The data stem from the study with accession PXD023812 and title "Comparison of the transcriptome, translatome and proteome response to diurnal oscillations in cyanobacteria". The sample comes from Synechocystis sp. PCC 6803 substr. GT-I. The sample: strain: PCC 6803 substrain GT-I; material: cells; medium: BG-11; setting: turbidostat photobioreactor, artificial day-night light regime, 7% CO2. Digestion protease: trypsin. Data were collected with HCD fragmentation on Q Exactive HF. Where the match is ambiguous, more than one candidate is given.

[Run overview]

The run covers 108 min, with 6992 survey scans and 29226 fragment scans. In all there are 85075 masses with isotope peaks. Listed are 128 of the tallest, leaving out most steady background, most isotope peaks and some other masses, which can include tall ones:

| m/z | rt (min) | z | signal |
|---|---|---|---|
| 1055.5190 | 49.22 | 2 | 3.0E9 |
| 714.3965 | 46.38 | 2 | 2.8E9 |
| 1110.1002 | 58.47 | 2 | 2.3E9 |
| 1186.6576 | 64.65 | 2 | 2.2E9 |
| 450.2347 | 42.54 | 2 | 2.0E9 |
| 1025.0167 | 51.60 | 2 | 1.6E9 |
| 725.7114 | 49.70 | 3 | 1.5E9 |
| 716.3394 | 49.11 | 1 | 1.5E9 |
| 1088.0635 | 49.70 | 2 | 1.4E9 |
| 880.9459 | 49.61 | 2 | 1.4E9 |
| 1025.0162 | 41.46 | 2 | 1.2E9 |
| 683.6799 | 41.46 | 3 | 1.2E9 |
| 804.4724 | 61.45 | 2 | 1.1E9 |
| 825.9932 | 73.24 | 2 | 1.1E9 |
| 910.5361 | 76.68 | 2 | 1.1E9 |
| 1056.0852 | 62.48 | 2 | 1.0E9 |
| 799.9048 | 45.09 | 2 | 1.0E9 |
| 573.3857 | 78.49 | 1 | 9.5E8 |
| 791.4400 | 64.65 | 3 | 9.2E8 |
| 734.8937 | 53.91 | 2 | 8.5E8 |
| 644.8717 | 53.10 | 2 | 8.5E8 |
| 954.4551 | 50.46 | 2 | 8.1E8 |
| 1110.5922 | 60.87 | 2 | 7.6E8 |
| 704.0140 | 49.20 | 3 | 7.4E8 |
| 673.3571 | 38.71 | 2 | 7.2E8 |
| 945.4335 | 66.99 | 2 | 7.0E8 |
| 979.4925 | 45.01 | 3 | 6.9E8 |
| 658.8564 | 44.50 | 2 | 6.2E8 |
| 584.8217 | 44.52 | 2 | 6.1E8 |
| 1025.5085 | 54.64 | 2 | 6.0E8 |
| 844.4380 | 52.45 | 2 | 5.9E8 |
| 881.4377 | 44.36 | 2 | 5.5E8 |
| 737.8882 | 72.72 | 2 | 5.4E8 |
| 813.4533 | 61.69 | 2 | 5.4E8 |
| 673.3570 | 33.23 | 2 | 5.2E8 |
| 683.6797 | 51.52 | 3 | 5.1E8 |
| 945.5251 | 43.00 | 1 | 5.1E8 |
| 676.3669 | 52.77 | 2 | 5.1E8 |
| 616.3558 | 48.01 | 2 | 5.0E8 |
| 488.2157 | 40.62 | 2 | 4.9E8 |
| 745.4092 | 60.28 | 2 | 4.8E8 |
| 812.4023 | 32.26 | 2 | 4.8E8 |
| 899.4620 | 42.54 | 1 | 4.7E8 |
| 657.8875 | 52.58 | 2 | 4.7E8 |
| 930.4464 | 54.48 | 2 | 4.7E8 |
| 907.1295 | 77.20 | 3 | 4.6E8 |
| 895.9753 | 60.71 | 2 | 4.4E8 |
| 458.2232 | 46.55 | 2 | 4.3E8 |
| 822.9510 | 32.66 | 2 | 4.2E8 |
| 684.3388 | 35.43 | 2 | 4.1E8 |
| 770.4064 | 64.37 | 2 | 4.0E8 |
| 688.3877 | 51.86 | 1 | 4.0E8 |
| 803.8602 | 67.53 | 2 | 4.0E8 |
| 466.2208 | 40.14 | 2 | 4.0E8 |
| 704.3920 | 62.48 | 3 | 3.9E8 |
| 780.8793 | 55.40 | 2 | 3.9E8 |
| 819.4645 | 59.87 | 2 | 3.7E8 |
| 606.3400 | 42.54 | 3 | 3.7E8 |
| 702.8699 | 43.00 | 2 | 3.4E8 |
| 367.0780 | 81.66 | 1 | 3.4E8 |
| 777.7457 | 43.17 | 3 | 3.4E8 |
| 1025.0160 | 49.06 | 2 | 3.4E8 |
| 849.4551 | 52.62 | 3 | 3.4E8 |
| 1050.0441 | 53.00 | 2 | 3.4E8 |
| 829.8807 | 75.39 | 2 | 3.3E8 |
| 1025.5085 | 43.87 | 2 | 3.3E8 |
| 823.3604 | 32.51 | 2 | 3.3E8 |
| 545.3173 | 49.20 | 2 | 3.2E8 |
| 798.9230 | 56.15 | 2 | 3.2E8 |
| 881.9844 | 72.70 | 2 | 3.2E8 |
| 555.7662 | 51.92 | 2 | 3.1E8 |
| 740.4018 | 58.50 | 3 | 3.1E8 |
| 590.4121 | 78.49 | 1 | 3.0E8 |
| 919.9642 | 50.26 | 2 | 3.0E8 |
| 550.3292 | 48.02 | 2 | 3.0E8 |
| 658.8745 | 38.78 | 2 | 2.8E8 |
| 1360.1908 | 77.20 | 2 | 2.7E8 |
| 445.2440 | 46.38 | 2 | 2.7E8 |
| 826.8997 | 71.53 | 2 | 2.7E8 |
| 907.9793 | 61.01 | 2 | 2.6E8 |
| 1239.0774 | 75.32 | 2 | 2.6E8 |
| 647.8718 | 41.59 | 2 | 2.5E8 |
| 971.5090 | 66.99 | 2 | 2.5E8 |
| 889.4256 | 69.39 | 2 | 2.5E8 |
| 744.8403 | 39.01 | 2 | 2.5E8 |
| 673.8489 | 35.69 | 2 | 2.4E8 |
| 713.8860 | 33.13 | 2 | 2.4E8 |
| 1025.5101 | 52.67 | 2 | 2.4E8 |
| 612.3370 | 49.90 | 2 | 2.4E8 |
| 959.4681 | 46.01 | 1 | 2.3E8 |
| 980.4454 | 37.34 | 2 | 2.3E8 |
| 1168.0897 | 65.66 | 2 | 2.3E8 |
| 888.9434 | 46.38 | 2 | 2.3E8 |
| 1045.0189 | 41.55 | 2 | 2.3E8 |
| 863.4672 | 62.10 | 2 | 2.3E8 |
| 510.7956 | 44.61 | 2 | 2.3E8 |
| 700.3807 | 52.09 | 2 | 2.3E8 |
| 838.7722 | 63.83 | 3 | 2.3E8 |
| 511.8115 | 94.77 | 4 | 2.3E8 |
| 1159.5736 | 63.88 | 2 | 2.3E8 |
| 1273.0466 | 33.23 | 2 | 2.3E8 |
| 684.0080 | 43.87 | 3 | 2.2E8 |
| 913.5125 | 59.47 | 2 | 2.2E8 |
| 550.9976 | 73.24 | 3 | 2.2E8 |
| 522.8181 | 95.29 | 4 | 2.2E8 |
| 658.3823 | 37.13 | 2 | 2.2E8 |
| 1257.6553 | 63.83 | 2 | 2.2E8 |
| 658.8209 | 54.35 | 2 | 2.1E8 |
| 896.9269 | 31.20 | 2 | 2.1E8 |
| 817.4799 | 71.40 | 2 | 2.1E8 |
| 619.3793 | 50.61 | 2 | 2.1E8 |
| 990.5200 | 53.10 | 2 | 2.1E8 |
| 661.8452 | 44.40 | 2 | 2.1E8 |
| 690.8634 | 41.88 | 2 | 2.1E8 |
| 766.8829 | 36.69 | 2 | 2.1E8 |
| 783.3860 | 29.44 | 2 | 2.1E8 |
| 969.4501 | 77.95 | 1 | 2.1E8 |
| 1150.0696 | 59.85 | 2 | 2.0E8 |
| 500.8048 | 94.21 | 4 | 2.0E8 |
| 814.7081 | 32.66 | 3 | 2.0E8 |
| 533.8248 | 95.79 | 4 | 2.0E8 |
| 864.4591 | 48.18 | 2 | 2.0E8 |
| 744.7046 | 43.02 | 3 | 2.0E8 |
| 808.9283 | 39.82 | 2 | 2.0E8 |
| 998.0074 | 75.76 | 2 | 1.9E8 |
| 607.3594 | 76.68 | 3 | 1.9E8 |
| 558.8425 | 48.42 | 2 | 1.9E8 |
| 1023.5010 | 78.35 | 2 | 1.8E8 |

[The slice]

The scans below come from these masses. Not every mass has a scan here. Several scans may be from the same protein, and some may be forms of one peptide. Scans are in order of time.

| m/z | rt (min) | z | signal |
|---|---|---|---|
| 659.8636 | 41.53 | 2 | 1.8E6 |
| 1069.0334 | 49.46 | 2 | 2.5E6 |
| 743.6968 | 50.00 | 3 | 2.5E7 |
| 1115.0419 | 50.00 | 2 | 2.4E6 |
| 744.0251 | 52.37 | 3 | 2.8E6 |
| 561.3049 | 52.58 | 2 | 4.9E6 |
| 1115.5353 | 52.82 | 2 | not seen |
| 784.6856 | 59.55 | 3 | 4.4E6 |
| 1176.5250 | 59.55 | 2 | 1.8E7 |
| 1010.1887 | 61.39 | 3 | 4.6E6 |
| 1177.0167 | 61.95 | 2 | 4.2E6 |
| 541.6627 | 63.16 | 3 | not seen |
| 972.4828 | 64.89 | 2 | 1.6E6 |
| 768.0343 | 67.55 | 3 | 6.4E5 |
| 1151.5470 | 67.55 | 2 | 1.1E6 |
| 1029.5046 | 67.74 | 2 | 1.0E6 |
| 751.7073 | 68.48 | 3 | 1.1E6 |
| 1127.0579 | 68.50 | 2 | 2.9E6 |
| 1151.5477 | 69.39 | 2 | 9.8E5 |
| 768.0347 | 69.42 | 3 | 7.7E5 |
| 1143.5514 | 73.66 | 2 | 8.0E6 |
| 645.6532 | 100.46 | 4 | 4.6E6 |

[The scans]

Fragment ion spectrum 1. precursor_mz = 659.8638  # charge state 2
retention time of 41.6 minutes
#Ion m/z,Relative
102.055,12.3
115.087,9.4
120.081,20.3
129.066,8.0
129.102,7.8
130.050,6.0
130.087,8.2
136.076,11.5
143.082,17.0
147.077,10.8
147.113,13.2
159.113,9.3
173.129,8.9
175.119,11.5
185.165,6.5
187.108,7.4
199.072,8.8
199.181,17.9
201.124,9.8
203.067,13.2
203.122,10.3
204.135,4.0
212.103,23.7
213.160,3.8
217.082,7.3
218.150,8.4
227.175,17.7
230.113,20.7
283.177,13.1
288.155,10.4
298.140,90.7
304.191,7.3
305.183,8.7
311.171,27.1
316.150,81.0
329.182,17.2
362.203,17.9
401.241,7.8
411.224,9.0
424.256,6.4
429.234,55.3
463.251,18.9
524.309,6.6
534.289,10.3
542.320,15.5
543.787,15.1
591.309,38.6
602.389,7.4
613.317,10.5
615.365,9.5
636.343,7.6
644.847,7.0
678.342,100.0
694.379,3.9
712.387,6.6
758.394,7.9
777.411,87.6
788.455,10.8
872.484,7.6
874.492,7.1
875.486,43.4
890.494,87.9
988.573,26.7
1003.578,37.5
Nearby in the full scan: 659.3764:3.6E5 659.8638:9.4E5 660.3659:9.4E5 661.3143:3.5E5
Peaks accounted for:
- 129.066: internal GA
- 129.102: y1-H2O
- 130.087: y1-NH3
- 147.113: y1
- 173.129: internal SI-CO
- 185.165: internal LV-CO
- 187.108: y2-NH3
- 199.181: internal II-CO
- 201.124: internal SI
- 203.067: b2
- 204.135: y2
- 212.103: internal GAT-H2O
- 213.160: internal LV
- 227.175: internal II
- 230.113: internal GAT
- 288.155: a3
- 298.140: b3-H2O
- 305.183: y3
- 316.150: b3
- 362.203: y4
- 401.241: a4
- 411.224: b4-H2O
- 429.234: b4
- 463.251: y5
- 524.309: b5-H2O
- 534.289: y6
- 542.320: b5
- 591.309: y7
- 678.342: y8
- 777.411: y9
- 872.484: y10-H2O
- 890.494: y10
- 1003.578: y11
Likeliest peptide: DSIILVSGATGTGK
Conf.: 0.99

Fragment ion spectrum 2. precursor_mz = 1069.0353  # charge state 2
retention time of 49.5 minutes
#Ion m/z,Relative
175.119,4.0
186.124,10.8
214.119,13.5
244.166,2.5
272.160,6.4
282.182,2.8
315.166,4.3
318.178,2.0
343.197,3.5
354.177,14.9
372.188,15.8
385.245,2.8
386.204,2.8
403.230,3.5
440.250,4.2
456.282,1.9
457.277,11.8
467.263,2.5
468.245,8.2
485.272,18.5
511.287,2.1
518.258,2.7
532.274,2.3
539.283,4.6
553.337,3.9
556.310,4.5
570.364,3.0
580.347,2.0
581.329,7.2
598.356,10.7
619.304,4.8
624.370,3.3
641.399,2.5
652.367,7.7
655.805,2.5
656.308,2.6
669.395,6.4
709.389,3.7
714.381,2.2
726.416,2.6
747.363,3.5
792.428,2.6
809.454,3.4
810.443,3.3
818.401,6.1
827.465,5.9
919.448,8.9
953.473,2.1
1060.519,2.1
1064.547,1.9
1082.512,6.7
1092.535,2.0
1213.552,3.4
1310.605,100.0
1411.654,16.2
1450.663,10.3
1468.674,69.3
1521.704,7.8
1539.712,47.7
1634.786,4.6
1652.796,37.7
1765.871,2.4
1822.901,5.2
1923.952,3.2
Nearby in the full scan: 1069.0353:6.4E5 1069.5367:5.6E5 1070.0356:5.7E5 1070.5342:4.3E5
Peaks accounted for:
- 175.119: y1
- 186.124: a2
- 214.119: b2
- 272.160: internal TGI
- 315.166: b3
- 343.197: internal LAGT
- 354.177: b4-H2O
- 372.188: b4
- 385.245: internal TGIL
- 386.204: y3-NH3
- 403.230: y3
- 457.277: a5
- 467.263: b5-H2O
- 468.245: b5-NH3
- 485.272: b5
- 532.274: y4
- 570.364: a6
- 580.347: b6-H2O
- 581.329: b6-NH3
- 598.356: b6
- 619.304: y5
- 641.399: a7
- 652.367: b7-NH3
- 655.805: y11++
- 656.308: y11++ 13C
- 669.395: b7
- 709.389: b8-NH3
- 726.416: b8
- 747.363: y6
- 809.454: b9-H2O
- 810.443: b9-NH3
- 818.401: y7
- 827.465: b9
- 919.448: y8
- 953.473: y18-H2O++
- 1060.519: prec-NH3++
- 1082.512: y9
- 1213.552: y10
- 1310.605: y11
- 1411.654: y12
- 1450.663: y13-H2O
- 1468.674: y13
- 1521.704: y14-H2O
- 1539.712: y14
- 1634.786: y15-H2O
- 1652.796: y15
- 1765.871: y16
- 1822.901: y17
- 1923.952: y18
Likeliest peptide: NVTGILAGTPMYTAQSEVER
Conf.: 0.99

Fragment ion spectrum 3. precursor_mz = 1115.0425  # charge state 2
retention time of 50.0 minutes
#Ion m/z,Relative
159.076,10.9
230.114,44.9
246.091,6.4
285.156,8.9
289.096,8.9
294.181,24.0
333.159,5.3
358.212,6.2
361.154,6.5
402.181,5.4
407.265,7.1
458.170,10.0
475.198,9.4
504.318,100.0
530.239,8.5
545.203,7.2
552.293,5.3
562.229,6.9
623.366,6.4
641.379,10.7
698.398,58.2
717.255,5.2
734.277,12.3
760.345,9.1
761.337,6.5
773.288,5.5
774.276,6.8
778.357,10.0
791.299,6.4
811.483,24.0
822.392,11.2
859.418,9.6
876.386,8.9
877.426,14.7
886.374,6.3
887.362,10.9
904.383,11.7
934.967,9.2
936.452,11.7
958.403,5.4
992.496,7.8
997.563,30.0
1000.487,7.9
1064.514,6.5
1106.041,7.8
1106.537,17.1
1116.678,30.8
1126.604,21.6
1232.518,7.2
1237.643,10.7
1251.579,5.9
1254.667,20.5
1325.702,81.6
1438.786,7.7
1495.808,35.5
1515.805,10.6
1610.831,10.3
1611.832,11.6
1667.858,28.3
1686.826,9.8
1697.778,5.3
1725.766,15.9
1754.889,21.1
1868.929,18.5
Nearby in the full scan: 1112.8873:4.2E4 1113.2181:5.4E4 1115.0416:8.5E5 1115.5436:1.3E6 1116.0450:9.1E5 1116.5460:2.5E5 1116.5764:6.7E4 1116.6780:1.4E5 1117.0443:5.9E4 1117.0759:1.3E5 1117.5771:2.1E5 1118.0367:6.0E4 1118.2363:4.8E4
Peaks accounted for:
- 159.076: b2
- 230.114: b3
- 246.091: internal MN
- 294.181: y2
- 333.159: a4
- 358.212: internal PIF
- 361.154: b4
- 407.265: y3
- 458.170: b5-NH3
- 475.198: b5
- 504.318: y4
- 545.203: b6-NH3
- 562.229: b6
- 641.379: y5
- 698.398: y6
- 717.255: b8-NH3
- 734.277: b8
- 773.288: b9-H2O
- 774.276: b9-NH3
- 791.299: b9
- 811.483: y7
- 876.386: a10
- 886.374: b10-H2O
- 887.362: b10-NH3
- 904.383: b10
- 934.967: y17++
- 997.563: y8
- 1000.487: y18++
- 1064.514: y20++
- 1106.041: prec-H2O++
- 1106.537: prec-NH3++
- 1126.604: y9
- 1232.518: b13
- 1237.643: y10-NH3
- 1254.667: y10
- 1325.702: y11
- 1438.786: y12
- 1495.808: y13
- 1610.831: y14
- 1611.832: y14 13C
- 1667.858: y15
- 1697.778: a17
- 1725.766: b17
- 1754.889: y16
- 1868.929: y17
Likeliest peptide: TGAMNSGDGIAQEWIGHPIFK
Conf.: 0.99

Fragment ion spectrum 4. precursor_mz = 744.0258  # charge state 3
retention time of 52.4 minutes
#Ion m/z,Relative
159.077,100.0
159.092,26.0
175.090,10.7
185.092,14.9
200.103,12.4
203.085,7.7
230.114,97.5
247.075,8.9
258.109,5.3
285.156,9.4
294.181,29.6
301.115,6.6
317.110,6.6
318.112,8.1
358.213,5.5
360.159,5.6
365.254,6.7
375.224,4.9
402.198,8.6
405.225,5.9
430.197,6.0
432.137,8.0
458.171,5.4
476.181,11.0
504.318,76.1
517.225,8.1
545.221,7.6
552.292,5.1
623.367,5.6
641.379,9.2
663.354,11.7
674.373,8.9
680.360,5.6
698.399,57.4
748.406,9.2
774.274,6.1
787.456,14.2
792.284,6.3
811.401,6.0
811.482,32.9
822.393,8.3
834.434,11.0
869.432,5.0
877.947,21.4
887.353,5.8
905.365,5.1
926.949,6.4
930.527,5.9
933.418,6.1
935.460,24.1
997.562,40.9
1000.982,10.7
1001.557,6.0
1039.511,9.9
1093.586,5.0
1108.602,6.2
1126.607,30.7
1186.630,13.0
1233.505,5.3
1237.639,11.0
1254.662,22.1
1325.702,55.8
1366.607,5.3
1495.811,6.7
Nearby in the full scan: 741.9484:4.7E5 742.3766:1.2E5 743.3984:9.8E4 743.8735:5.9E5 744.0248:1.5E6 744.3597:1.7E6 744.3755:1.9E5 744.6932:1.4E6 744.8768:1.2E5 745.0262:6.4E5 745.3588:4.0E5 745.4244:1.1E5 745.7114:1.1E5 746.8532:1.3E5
Compared with scan 3, the neutral mass is about 0.99 Da heavier. The peaks in common include that scan's y5, y6, y7, y8, y9, y10, y11 and y13. Shifted by that mass, divided by the ion's charge: that scan's b5 to 476.181, b9 to 792.284, b10 to 905.365, b13 to 1233.505, y17++ to 935.460.
Peaks accounted for:
- 159.077: b2
- 159.092: imm(W)
- 175.090: internal AM-CO
- 200.103: internal AQ
- 203.085: internal AM
- 230.114: b3
- 247.075: internal MN(+0.98)
- 258.109: internal QE
- 294.181: y2
- 317.110: internal SGDG
- 318.112: internal AMN(+0.98)
- 358.213: internal PIF
- 405.225: internal IGHP
- 458.171: b5-H2O
- 476.181: b5
- 504.318: y4
- 641.379: y5
- 663.354: y11++
- 698.399: y6
- 748.406: y13++
- 774.274: b9-H2O
- 792.284: b9
- 811.482: y7
- 834.434: y15++
- 869.432: y16-NH3++
- 877.947: y16++
- 887.353: b10-H2O
- 905.365: b10
- 926.949: y17-NH3++
- 935.460: y17++
- 997.562: y8
- 1000.982: y18++
- 1108.602: y9-H2O
- 1126.607: y9
- 1233.505: b13
- 1237.639: y10-NH3
- 1254.662: y10
- 1325.702: y11
- 1495.811: y13
Likeliest peptide: TGAMN(+0.98)SGDGIAQEWIGHPIFK
Conf.: 0.99

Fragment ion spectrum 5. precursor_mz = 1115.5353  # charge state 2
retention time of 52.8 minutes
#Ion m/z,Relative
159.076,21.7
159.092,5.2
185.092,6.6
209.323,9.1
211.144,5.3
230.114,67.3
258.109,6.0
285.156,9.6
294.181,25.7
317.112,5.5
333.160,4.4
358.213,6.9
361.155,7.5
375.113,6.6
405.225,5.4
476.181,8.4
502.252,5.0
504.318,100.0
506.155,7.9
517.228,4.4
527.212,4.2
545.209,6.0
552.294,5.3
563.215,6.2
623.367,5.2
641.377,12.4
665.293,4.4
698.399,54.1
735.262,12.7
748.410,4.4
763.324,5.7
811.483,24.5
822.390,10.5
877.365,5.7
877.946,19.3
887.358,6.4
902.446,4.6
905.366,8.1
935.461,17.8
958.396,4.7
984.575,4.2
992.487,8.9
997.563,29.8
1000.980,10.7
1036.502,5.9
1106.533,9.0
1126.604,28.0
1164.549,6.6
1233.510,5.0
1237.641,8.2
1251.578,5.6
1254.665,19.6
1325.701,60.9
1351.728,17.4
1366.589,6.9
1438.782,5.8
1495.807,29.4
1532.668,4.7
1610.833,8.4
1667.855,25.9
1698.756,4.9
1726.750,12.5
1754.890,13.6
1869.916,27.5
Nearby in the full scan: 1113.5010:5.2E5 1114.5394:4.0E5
The same neutral mass as scan 4, at another charge and at about the same time. Recurring here: scan 4's y9, y10, y11, y13, y13++, y16++, y17++ and y18++.
Peaks accounted for:
- 159.076: b2
- 159.092: imm(W)
- 211.144: internal PI
- 230.114: b3
- 258.109: internal QE
- 294.181: y2
- 317.112: internal SGDG
- 333.160: a4
- 358.213: internal PIF
- 361.155: b4
- 375.113: internal N(+0.98)SGD
- 405.225: internal IGHP
- 476.181: b5
- 504.318: y4
- 563.215: b6
- 641.377: y5
- 698.399: y6
- 735.262: b8
- 748.410: y13++
- 811.483: y7
- 877.946: y16++
- 887.358: b10-H2O
- 905.366: b10
- 935.461: y17++
- 958.396: b11-H2O
- 997.563: y8
- 1000.980: y18++
- 1036.502: y19++
- 1106.533: prec-H2O++
- 1126.604: y9
- 1233.510: b13
- 1237.641: y10-NH3
- 1254.665: y10
- 1325.701: y11
- 1438.782: y12
- 1495.807: y13
- 1532.668: b15
- 1610.833: y14
- 1667.855: y15
- 1698.756: a17
- 1726.750: b17
- 1754.890: y16
- 1869.916: y17
Likeliest peptide: TGAMN(+0.98)SGDGIAQEWIGHPIFK
Conf.: 0.99

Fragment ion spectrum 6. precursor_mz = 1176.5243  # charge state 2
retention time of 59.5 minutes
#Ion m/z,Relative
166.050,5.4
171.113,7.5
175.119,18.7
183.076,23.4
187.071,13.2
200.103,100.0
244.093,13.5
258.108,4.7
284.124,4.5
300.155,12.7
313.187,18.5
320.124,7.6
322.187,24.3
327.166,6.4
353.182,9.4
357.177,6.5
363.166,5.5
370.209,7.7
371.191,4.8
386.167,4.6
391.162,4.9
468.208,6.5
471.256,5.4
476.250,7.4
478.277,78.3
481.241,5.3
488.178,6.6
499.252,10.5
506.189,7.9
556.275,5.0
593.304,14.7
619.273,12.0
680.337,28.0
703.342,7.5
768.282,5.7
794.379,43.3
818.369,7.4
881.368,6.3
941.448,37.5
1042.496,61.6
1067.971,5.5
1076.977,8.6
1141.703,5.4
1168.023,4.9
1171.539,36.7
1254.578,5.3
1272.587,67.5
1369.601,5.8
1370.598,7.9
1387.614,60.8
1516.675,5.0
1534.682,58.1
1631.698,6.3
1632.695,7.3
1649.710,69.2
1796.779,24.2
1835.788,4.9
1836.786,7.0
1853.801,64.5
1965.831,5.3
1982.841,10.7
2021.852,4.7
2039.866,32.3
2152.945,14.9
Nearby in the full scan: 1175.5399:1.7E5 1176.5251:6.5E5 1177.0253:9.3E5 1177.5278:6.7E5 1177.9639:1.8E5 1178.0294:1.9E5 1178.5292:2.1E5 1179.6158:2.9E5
Peaks accounted for:
- 171.113: internal LG
- 175.119: y1
- 183.076: b2-NH3
- 187.071: internal GE
- 200.103: b2
- 244.093: internal GEG
- 300.155: internal LGE
- 313.187: b3
- 320.124: internal GFD
- 322.187: y2
- 353.182: b4-NH3
- 357.177: internal LGEG
- 363.166: internal TFN
- 370.209: b4
- 391.162: internal GEGF
- 471.256: a5
- 478.277: y4
- 481.241: b5-H2O
- 499.252: b5
- 556.275: b6
- 593.304: y5
- 680.337: y6
- 703.342: b7
- 794.379: y7
- 818.369: b8
- 941.448: y8
- 1042.496: y9
- 1067.971: y19-H2O++
- 1076.977: y19++
- 1168.023: prec-NH3++
- 1171.539: y10
- 1254.578: y11-H2O
- 1272.587: y11
- 1369.601: y12-H2O
- 1370.598: y12-NH3
- 1387.614: y12
- 1516.675: y13-H2O
- 1534.682: y13
- 1631.698: y14-H2O
- 1632.695: y14-NH3
- 1649.710: y14
- 1796.779: y15
- 1835.788: y16-H2O
- 1836.786: y16-NH3
- 1853.801: y16
- 1965.831: y17-NH3
- 1982.841: y17
- 2021.852: y18-H2O
- 2039.866: y18
- 2152.945: y19
Likeliest peptide: AQLGEGFDFDTETFNSDGVFR
Conf.: 0.99

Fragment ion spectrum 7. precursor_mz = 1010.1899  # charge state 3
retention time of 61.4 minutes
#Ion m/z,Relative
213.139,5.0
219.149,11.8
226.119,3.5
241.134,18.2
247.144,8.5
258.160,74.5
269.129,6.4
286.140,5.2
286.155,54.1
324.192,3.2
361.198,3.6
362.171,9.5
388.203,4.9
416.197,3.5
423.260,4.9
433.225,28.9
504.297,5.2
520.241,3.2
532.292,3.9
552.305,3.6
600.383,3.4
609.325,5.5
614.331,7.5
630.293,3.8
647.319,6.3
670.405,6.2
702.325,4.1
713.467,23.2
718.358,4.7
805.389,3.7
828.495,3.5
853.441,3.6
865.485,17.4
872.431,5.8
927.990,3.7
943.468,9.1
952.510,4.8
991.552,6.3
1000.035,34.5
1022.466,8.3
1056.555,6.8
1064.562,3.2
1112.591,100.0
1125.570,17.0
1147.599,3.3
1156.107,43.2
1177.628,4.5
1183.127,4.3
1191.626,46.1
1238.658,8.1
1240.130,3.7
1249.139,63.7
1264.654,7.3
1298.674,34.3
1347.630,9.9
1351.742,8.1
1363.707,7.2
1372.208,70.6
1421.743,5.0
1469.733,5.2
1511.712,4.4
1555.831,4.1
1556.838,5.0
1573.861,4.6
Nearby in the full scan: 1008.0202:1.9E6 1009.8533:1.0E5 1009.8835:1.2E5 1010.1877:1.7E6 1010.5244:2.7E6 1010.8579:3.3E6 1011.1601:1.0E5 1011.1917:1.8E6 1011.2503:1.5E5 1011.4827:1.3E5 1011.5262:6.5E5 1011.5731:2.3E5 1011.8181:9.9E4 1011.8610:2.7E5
Peaks accounted for:
- 219.149: internal VF-CO
- 226.119: internal PQ
- 247.144: internal VF
- 258.160: a2
- 286.140: internal VDA
- 286.155: b2
- 362.171: internal FVD
- 433.225: b3
- 504.297: a4
- 532.292: b4
- 600.383: y6
- 647.319: b5
- 713.467: y7
- 718.358: b6
- 805.389: b7
- 828.495: y8
- 865.485: y16++
- 991.552: y9
- 1000.035: y19++
- 1112.591: y21++
- 1147.599: y22-NH3++
- 1156.107: y22++
- 1177.628: y11
- 1191.626: y23++
- 1240.130: y24-H2O++
- 1249.139: y24++
- 1264.654: y12
- 1298.674: y25++
- 1372.208: y26++
- 1421.743: y27++
- 1556.838: y15-NH3
- 1573.861: y15
Likeliest peptide: WVFVDASPQPGDRPIVSGEYDLGALIAR
Conf.: 0.99

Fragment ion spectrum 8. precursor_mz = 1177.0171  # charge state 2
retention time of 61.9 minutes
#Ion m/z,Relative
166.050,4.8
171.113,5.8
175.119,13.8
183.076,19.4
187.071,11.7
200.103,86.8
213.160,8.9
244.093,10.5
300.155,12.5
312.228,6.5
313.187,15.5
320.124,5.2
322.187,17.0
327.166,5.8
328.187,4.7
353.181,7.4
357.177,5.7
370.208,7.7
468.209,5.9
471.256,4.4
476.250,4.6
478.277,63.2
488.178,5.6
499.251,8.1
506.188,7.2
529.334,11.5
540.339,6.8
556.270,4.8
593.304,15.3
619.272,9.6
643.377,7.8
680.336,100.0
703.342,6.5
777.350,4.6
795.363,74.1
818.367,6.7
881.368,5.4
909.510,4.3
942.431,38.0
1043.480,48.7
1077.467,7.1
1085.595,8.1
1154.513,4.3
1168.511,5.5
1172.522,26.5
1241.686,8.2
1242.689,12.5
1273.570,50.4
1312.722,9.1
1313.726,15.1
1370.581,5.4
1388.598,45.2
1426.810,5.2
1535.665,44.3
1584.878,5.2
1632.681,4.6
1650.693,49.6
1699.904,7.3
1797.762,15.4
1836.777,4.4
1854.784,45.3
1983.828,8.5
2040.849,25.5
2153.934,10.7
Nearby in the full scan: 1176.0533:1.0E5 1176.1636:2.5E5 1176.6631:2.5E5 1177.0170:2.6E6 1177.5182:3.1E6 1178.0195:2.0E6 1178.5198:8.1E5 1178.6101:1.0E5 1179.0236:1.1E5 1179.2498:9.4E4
Relative to scan 6, this peptide measures about 0.99 Da heavier. Recurring here: that scan's b6, b7, b8, y1, y2, y4, y5 and y6. Moved by the same mass: scan 6's y7 to 795.363, y8 to 942.431, y9 to 1043.480, y10 to 1172.522, y11 to 1273.570.
Peaks accounted for:
- 171.113: internal LG
- 175.119: y1
- 183.076: b2-NH3
- 187.071: internal GE
- 200.103: b2
- 244.093: internal GEG
- 300.155: internal LGE
- 313.187: b3
- 320.124: internal GFD
- 322.187: y2
- 353.181: b4-NH3
- 357.177: internal LGEG
- 370.208: b4
- 471.256: a5
- 478.277: y4
- 499.251: b5
- 556.270: b6
- 593.304: y5
- 680.336: y6
- 703.342: b7
- 777.350: y7-H2O
- 795.363: y7
- 818.367: b8
- 942.431: y8
- 1043.480: y9
- 1077.467: y19++
- 1154.513: y10-H2O
- 1168.511: prec-NH3++
- 1172.522: y10
- 1273.570: y11
- 1370.581: y12-H2O
- 1388.598: y12
- 1535.665: y13
- 1632.681: y14-H2O
- 1650.693: y14
- 1797.762: y15
- 1836.777: y16-H2O
- 1854.784: y16
- 1983.828: y17
- 2040.849: y18
- 2153.934: y19
Likeliest peptide: AQLGEGFDFDTETFN(+0.98)SDGVFR
Conf.: 0.99

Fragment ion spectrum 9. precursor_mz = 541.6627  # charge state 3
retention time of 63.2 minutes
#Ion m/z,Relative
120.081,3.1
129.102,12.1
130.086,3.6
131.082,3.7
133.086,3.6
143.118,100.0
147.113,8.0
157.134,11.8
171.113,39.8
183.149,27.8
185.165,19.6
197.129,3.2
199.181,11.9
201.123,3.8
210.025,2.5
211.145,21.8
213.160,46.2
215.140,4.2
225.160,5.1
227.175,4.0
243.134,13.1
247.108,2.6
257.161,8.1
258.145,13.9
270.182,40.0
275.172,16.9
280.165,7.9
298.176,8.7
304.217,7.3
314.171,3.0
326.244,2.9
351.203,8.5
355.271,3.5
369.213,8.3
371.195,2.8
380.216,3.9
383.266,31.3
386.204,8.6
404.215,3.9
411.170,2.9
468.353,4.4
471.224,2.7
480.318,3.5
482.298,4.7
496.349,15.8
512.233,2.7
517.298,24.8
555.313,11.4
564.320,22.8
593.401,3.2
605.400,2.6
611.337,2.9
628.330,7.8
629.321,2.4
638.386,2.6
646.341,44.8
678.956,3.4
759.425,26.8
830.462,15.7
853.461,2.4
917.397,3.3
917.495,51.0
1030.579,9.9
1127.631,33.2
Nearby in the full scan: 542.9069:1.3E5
Peaks accounted for:
- 129.102: y1-H2O
- 130.086: y1-NH3
- 143.118: a2
- 147.113: y1
- 171.113: b2
- 183.149: internal IP-CO
- 185.165: internal IV-CO
- 199.181: internal II-CO
- 201.123: internal LS
- 211.145: internal IP
- 213.160: internal IV
- 215.140: internal IE-CO
- 227.175: internal II
- 243.134: internal IE
- 257.161: y2-H2O
- 258.145: y2-NH3
- 270.182: b3
- 275.172: y2
- 280.165: internal PLS-H2O
- 298.176: internal PLS
- 314.171: internal AIE
- 326.244: internal IVI
- 355.271: a4
- 369.213: internal PLSA
- 371.195: internal LEQ
- 380.216: y6++
- 383.266: b4
- 386.204: y3-H2O
- 404.215: y3
- 468.353: a5
- 482.298: internal PLSAI
- 496.349: b5
- 517.298: y4
- 555.313: y10-H2O++
- 564.320: y10++
- 593.401: b6
- 611.337: internal PLSAIE
- 628.330: y5-H2O
- 646.341: y5
- 759.425: y6
- 830.462: y7
- 917.495: y8
- 1030.579: y9
- 1127.631: y10
Likeliest peptide: GIVIIPLSAIELEQK
Conf.: 0.99

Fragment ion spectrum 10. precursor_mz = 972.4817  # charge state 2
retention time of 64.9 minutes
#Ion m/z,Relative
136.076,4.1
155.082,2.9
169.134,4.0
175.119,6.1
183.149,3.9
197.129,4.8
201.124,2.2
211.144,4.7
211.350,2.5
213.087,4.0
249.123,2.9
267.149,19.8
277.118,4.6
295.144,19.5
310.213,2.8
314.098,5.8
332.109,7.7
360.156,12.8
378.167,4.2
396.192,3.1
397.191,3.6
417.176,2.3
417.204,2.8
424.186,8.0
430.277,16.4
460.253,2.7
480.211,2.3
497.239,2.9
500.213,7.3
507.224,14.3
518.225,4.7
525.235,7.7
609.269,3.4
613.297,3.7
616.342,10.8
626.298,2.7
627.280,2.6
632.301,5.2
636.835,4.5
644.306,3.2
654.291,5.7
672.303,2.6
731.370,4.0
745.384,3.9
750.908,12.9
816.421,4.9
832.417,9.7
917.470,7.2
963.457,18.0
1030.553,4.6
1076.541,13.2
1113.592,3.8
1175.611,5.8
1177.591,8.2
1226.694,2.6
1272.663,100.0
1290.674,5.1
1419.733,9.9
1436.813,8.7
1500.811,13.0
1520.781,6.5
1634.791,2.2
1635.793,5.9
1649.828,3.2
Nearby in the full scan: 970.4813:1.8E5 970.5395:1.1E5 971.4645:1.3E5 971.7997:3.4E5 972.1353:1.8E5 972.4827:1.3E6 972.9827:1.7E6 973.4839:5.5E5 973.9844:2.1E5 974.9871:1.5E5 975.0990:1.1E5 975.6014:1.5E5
Peaks accounted for:
- 169.134: internal PV-CO
- 175.119: y1
- 197.129: internal PV
- 249.123: internal TF
- 267.149: a2
- 277.118: internal FE
- 295.144: b2
- 310.213: internal PVI
- 360.156: internal FET-H2O
- 378.167: internal FET
- 396.192: a3
- 424.186: b3
- 430.277: y4
- 497.239: a4
- 507.224: b4-H2O
- 525.235: b4
- 616.342: y6
- 636.835: y12++
- 644.306: a5
- 654.291: b5-H2O
- 672.303: b5
- 731.370: y7
- 832.417: y8
- 963.457: y9
- 1076.541: y10
- 1175.611: y11
- 1272.663: y12
- 1419.733: y13
- 1520.781: y14
- 1649.828: y15
Likeliest peptide: FFETFPVIMTDADGVVR
Conf.: 0.99

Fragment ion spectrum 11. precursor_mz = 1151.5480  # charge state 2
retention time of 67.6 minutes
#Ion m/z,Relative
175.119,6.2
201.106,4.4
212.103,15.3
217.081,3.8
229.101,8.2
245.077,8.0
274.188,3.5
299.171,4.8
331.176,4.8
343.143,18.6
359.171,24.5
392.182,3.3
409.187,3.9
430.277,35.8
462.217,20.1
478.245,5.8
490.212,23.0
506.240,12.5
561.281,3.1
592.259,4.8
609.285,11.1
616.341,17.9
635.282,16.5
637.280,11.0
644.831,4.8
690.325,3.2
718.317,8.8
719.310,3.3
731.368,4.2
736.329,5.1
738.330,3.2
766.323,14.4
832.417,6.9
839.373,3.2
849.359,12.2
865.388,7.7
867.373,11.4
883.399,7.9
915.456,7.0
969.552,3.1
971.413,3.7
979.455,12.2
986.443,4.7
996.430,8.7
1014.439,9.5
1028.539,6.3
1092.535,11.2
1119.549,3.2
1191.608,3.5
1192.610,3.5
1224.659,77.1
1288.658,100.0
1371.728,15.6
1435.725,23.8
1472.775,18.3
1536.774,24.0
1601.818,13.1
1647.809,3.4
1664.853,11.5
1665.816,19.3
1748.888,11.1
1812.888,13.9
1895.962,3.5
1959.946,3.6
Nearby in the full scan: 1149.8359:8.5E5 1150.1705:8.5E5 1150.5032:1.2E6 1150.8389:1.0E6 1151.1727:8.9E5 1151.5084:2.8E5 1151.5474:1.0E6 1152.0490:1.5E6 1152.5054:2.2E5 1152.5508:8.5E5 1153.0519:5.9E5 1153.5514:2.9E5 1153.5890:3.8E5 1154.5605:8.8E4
Against scan 10, the neutral mass is about 358.13 Da heavier. Shared peaks include that scan's y1, y4, y6, y7 and y8.
Peaks accounted for:
- 175.119: y1
- 201.106: a2
- 212.103: internal PN
- 217.081: internal TD
- 229.101: b2
- 274.188: y2
- 343.143: b3
- 359.171: internal PNF
- 409.187: internal NFF
- 430.277: y4
- 462.217: a4
- 490.212: b4
- 506.240: internal PNFF
- 609.285: a5
- 616.341: y6
- 635.282: internal PNFFE
- 637.280: b5
- 644.831: y12++
- 731.368: y7
- 736.329: internal PNFFET
- 738.330: a6
- 766.323: b6
- 832.417: y8
- 839.373: a7
- 849.359: b7-H2O
- 867.373: b7
- 915.456: y9-CH4SO
- 979.455: y9
- 986.443: a8
- 996.430: b8-H2O
- 1014.439: b8
- 1028.539: y10-CH4SO
- 1092.535: y10
- 1119.549: prec-CH4SO++
- 1191.608: y11
- 1192.610: y11 13C
- 1224.659: y12-CH4SO
- 1288.658: y12
- 1371.728: y13-CH4SO
- 1435.725: y13
- 1472.775: y14-CH4SO
- 1536.774: y14
- 1601.818: y15-CH4SO
- 1647.809: y15-H2O
- 1665.816: y15
- 1748.888: y16-CH4SO
- 1812.888: y16
- 1895.962: y17-CH4SO
- 1959.946: y17
Likeliest peptide: MPNFFETFPVIM(+15.99)TDADGVVR
Conf.: 0.99

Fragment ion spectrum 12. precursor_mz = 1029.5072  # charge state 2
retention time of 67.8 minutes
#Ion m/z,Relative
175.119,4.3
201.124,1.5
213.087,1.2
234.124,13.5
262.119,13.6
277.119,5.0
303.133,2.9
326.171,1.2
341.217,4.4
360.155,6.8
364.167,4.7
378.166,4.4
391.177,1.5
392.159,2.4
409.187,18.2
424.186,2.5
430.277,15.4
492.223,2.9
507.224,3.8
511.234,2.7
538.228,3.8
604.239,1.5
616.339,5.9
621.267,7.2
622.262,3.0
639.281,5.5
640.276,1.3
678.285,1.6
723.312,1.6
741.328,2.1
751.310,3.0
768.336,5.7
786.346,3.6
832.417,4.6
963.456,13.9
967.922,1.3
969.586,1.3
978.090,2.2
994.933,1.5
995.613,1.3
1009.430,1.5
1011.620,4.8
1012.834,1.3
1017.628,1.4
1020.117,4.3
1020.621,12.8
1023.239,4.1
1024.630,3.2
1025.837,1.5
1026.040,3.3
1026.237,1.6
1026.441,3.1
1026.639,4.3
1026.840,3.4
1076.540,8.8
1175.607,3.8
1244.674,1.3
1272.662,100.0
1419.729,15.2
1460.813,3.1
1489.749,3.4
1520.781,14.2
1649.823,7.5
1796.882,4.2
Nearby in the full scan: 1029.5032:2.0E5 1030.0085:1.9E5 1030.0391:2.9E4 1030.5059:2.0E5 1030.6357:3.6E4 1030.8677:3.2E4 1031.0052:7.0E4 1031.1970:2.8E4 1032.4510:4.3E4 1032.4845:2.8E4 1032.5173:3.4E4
Against scan 10, this peptide measures about 114.05 Da heavier. The peaks in common include scan 10's y8, y9, y10, y11, y12, y13, y14 and y15. Moved by the same mass: that scan's b2 to 409.187 (b3 here), b3 to 538.228 (b4 here), b4 to 639.281 (b5 here), b5 to 786.346 (b6 here).
Peaks accounted for:
- 175.119: y1
- 234.124: a2
- 262.119: b2
- 277.119: internal FE
- 360.155: internal FET-H2O
- 378.166: internal FET
- 391.177: b3-H2O
- 392.159: b3-NH3
- 409.187: b3
- 424.186: internal FFE
- 430.277: y4
- 538.228: b4
- 616.339: y6
- 621.267: b5-H2O
- 639.281: b5
- 768.336: b6-H2O
- 786.346: b6
- 832.417: y8
- 963.456: y9
- 1076.540: y10
- 1175.607: y11
- 1272.662: y12
- 1419.729: y13
- 1520.781: y14
- 1649.823: y15
- 1796.882: y16
Likeliest peptide: NFFETFPVIMTDADGVVR
Conf.: 0.99

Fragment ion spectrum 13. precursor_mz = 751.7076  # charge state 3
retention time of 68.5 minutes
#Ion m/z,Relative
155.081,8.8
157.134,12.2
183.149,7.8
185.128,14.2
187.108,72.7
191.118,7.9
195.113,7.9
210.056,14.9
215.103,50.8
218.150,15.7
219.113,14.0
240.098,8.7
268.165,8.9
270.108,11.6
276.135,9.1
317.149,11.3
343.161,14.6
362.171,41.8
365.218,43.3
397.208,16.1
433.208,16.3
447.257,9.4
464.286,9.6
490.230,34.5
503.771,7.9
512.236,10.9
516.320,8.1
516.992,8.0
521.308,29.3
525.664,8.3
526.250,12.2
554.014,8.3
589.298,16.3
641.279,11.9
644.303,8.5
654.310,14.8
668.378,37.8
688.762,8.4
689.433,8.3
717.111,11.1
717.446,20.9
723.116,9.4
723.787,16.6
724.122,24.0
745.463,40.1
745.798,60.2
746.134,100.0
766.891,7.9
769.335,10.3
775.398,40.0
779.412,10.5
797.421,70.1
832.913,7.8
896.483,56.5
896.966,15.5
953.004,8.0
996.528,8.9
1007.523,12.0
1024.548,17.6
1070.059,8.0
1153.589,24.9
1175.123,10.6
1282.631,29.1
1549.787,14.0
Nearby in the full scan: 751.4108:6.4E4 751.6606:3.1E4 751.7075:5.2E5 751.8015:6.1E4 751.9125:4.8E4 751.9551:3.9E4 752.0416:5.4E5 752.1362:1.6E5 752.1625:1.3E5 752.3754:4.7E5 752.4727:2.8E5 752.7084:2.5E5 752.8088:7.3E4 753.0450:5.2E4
Peaks accounted for:
- 155.081: internal PG
- 187.108: a2
- 191.118: internal FA-CO
- 215.103: b2
- 218.150: y2
- 219.113: internal FA
- 268.165: internal PGL
- 270.108: internal DPG
- 276.135: internal FAG
- 343.161: internal AGVD
- 362.171: b3
- 365.218: y3
- 397.208: internal PGLE
- 433.208: b4
- 447.257: y4-NH3
- 464.286: y4
- 490.230: b5
- 503.771: y9-H2O++
- 521.308: y5
- 526.250: internal PGLEE
- 589.298: b6
- 654.310: internal PGLEEQ
- 668.378: y6
- 766.891: y14-NH3++
- 775.398: y14++
- 779.412: y7-H2O
- 797.421: y7
- 832.913: y15++
- 896.483: y8
- 1007.523: y9-NH3
- 1024.548: y9
- 1153.589: y10
- 1282.631: y11
- 1549.787: y14
Likeliest peptide: DVFAGVDPGLEEQVEFGVFAK
Conf.: 0.99

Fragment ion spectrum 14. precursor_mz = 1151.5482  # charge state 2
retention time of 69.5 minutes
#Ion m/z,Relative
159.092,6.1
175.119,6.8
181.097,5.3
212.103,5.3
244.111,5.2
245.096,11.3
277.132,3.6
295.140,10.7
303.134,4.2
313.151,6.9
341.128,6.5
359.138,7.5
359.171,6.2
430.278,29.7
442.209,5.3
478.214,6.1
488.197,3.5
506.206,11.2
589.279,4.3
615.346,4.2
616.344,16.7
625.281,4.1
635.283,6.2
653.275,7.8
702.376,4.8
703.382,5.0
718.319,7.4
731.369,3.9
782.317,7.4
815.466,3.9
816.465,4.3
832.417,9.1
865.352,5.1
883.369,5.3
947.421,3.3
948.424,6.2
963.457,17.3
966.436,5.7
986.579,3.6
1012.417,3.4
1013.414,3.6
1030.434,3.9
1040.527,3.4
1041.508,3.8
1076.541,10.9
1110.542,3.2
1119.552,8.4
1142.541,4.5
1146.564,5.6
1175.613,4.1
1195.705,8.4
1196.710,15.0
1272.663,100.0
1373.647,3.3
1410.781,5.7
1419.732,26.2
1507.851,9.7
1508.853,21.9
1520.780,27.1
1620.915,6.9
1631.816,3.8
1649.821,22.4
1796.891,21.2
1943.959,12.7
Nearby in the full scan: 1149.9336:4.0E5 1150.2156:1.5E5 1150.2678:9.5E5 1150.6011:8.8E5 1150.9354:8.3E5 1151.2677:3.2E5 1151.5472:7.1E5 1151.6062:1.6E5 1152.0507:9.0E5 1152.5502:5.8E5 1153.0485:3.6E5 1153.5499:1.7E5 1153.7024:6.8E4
Same precursor as scan 11, but 2 min later. A modification may sit on another residue here, which would move the fragments between the two sites. The peaks in common include that scan's y1, y4, y6, y7 and y8.
Peaks accounted for:
- 175.119: y1
- 181.097: b2-CH4SO
- 212.103: internal PN
- 245.096: b2
- 295.140: b3-CH4SO
- 341.128: b3-H2O
- 359.138: b3
- 359.171: internal PNF
- 430.278: y4
- 442.209: b4-CH4SO
- 478.214: a4
- 488.197: b4-H2O
- 506.206: b4
- 589.279: b5-CH4SO
- 616.344: y6
- 625.281: a5
- 635.283: internal PNFFE
- 653.275: b5
- 718.319: b6-CH4SO
- 731.369: y7
- 782.317: b6
- 832.417: y8
- 865.352: b7-H2O
- 883.369: b7
- 963.457: y9
- 966.436: b8-CH4SO
- 1012.417: b8-H2O
- 1013.414: b8-NH3
- 1030.434: b8
- 1076.541: y10
- 1119.552: prec-CH4SO++
- 1142.541: prec-H2O++
- 1175.613: y11
- 1272.663: y12
- 1419.732: y13
- 1520.780: y14
- 1631.816: y15-H2O
- 1649.821: y15
- 1796.891: y16
- 1943.959: y17
Likeliest peptide: M(+15.99)PNFFETFPVIMTDADGVVR
Conf.: 0.99

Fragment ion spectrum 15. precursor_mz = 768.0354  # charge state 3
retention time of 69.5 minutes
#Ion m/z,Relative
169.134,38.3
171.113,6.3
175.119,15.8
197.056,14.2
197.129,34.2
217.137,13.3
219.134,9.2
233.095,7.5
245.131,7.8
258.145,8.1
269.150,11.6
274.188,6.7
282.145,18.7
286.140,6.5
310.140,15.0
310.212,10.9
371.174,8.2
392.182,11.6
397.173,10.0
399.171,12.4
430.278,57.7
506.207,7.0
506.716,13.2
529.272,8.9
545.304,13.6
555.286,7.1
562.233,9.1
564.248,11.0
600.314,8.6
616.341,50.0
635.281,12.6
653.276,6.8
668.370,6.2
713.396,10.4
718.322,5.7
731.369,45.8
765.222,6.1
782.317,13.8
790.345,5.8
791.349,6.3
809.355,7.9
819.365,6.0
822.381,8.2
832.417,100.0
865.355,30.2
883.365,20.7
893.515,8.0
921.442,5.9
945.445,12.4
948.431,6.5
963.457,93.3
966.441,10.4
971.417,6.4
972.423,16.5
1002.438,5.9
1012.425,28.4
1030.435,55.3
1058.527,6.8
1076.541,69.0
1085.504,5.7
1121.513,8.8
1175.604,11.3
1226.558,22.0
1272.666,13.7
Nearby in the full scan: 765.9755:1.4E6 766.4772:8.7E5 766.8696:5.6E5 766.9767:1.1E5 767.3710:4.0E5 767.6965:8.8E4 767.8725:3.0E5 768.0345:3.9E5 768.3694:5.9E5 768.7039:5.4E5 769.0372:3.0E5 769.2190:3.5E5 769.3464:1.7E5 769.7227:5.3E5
The same neutral mass as scan 14, at another charge and at about the same time. The peaks in common include scan 14's y4, y6, y7, y8, y9, y10, y11 and y12.
Peaks accounted for:
- 169.134: internal PV-CO
- 175.119: y1
- 197.129: internal PV
- 233.095: internal MT
- 245.131: internal FP
- 274.188: y2
- 310.212: internal PVI
- 430.278: y4
- 506.207: b4
- 545.304: y5
- 616.341: y6
- 635.281: internal PNFFE
- 653.276: b5
- 718.322: b6-CH4SO
- 731.369: y7
- 782.317: b6
- 819.365: b7-CH4SO
- 832.417: y8
- 865.355: b7-H2O
- 883.365: b7
- 945.445: y9-H2O
- 963.457: y9
- 966.441: b8-CH4SO
- 1002.438: a8
- 1012.425: b8-H2O
- 1030.435: b8
- 1058.527: y10-H2O
- 1076.541: y10
- 1175.604: y11
- 1226.558: b10
- 1272.666: y12
Likeliest peptide: M(+15.99)PNFFETFPVIMTDADGVVR
Conf.: 0.99

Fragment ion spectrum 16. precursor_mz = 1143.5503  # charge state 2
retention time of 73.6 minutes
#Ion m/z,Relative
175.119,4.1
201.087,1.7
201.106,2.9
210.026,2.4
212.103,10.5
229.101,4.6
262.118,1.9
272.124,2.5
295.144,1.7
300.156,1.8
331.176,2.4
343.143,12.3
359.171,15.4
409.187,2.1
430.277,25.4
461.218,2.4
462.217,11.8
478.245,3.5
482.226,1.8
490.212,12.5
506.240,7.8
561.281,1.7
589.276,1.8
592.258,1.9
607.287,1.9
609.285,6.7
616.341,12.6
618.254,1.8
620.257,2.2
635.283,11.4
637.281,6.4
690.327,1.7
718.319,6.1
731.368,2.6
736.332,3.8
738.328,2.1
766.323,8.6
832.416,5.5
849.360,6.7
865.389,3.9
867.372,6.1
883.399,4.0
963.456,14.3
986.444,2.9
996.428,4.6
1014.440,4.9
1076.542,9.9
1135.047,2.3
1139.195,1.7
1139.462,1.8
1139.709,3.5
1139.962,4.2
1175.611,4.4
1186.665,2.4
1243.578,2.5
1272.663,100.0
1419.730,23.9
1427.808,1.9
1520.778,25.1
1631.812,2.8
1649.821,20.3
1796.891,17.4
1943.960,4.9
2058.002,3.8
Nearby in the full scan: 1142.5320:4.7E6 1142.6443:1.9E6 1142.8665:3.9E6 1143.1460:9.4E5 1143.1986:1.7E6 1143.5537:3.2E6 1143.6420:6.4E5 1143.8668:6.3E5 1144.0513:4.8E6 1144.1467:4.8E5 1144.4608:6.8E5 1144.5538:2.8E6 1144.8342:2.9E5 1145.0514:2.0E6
Against scan 11, the neutral mass is about 16.00 Da lighter. The peaks in common include that scan's b6, b7, b8, y1, y4, y6, y7 and y8. Moved by the same mass: scan 11's y9 to 963.456, y10 to 1076.542, y11 to 1175.611, y12 to 1272.663, y13 to 1419.730.
Peaks accounted for:
- 175.119: y1
- 201.106: a2
- 212.103: internal PN
- 229.101: b2
- 262.118: internal NF
- 272.124: internal DGV
- 295.144: internal FF
- 343.143: b3
- 359.171: internal PNF
- 409.187: internal NFF
- 430.277: y4
- 462.217: a4
- 490.212: b4
- 506.240: internal PNFF
- 609.285: a5
- 616.341: y6
- 620.257: b5-NH3
- 635.283: internal PNFFE
- 637.281: b5
- 731.368: y7
- 736.332: internal PNFFET
- 738.328: a6
- 766.323: b6
- 832.416: y8
- 849.360: b7-H2O
- 867.372: b7
- 963.456: y9
- 986.444: a8
- 996.428: b8-H2O
- 1014.440: b8
- 1076.542: y10
- 1135.047: prec-NH3++
- 1175.611: y11
- 1272.663: y12
- 1419.730: y13
- 1520.778: y14
- 1631.812: y15-H2O
- 1649.821: y15
- 1796.891: y16
- 1943.960: y17
- 2058.002: y18
Likeliest peptide: MPNFFETFPVIMTDADGVVR
Conf.: 0.99

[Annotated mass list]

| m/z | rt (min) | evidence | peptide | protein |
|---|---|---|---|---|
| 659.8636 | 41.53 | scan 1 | DSIILVSGATGTGK | kaiC3 |
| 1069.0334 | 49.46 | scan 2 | NVTGILAGTPMYTAQSEVER | kaiC3 |
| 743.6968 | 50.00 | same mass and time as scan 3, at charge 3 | TGAMNSGDGIAQEWIGHPIFK | psbB |
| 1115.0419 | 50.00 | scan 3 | TGAMNSGDGIAQEWIGHPIFK | psbB |
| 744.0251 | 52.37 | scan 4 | TGAMN(+0.98)SGDGIAQEWIGHPIFK | psbB |
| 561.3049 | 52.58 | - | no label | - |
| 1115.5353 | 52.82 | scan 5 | TGAMN(+0.98)SGDGIAQEWIGHPIFK | psbB |
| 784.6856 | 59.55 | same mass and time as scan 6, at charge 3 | AQLGEGFDFDTETFNSDGVFR | psbB |
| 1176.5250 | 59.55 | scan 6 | AQLGEGFDFDTETFNSDGVFR | psbB |
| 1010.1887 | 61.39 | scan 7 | WVFVDASPQPGDRPIVSGEYDLGALIAR | kaiC3 |
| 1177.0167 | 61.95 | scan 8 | AQLGEGFDFDTETFN(+0.98)SDGVFR | psbB |
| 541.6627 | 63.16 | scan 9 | GIVIIPLSAIELEQK | kaiC3 |
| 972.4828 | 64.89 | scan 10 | FFETFPVIMTDADGVVR | psbB |
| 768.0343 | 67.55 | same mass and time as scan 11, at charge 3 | MPNFFETFPVIM(+15.99)TDADGVVR | psbB |
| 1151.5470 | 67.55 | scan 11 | MPNFFETFPVIM(+15.99)TDADGVVR | psbB |
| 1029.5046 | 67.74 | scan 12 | NFFETFPVIMTDADGVVR | psbB |
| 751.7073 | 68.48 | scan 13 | DVFAGVDPGLEEQVEFGVFAK | psbB |
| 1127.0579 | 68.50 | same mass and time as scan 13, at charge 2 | DVFAGVDPGLEEQVEFGVFAK | psbB |
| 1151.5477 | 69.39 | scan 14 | M(+15.99)PNFFETFPVIMTDADGVVR | psbB |
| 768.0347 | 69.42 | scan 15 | M(+15.99)PNFFETFPVIMTDADGVVR | psbB |
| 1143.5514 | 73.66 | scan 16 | MPNFFETFPVIMTDADGVVR | psbB |
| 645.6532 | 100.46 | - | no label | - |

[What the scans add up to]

- Scans 1, 2, 7 and 9: 4 peptides of Circadian clock protein KaiC3 (kaiC3, P74503). These scans cover residues 93-120, 235-249, 273-286 and 477-496 of its 505 residues.
- Scans 3, 4, 5, 6, 8, 10, 11, 12, 13, 14, 15 and 16: 6 peptides of Photosystem II CP47 reaction center protein (psbB, P05429). These scans cover residues 327-347, 359-378, 424-444 and 477-497 of its 507 residues.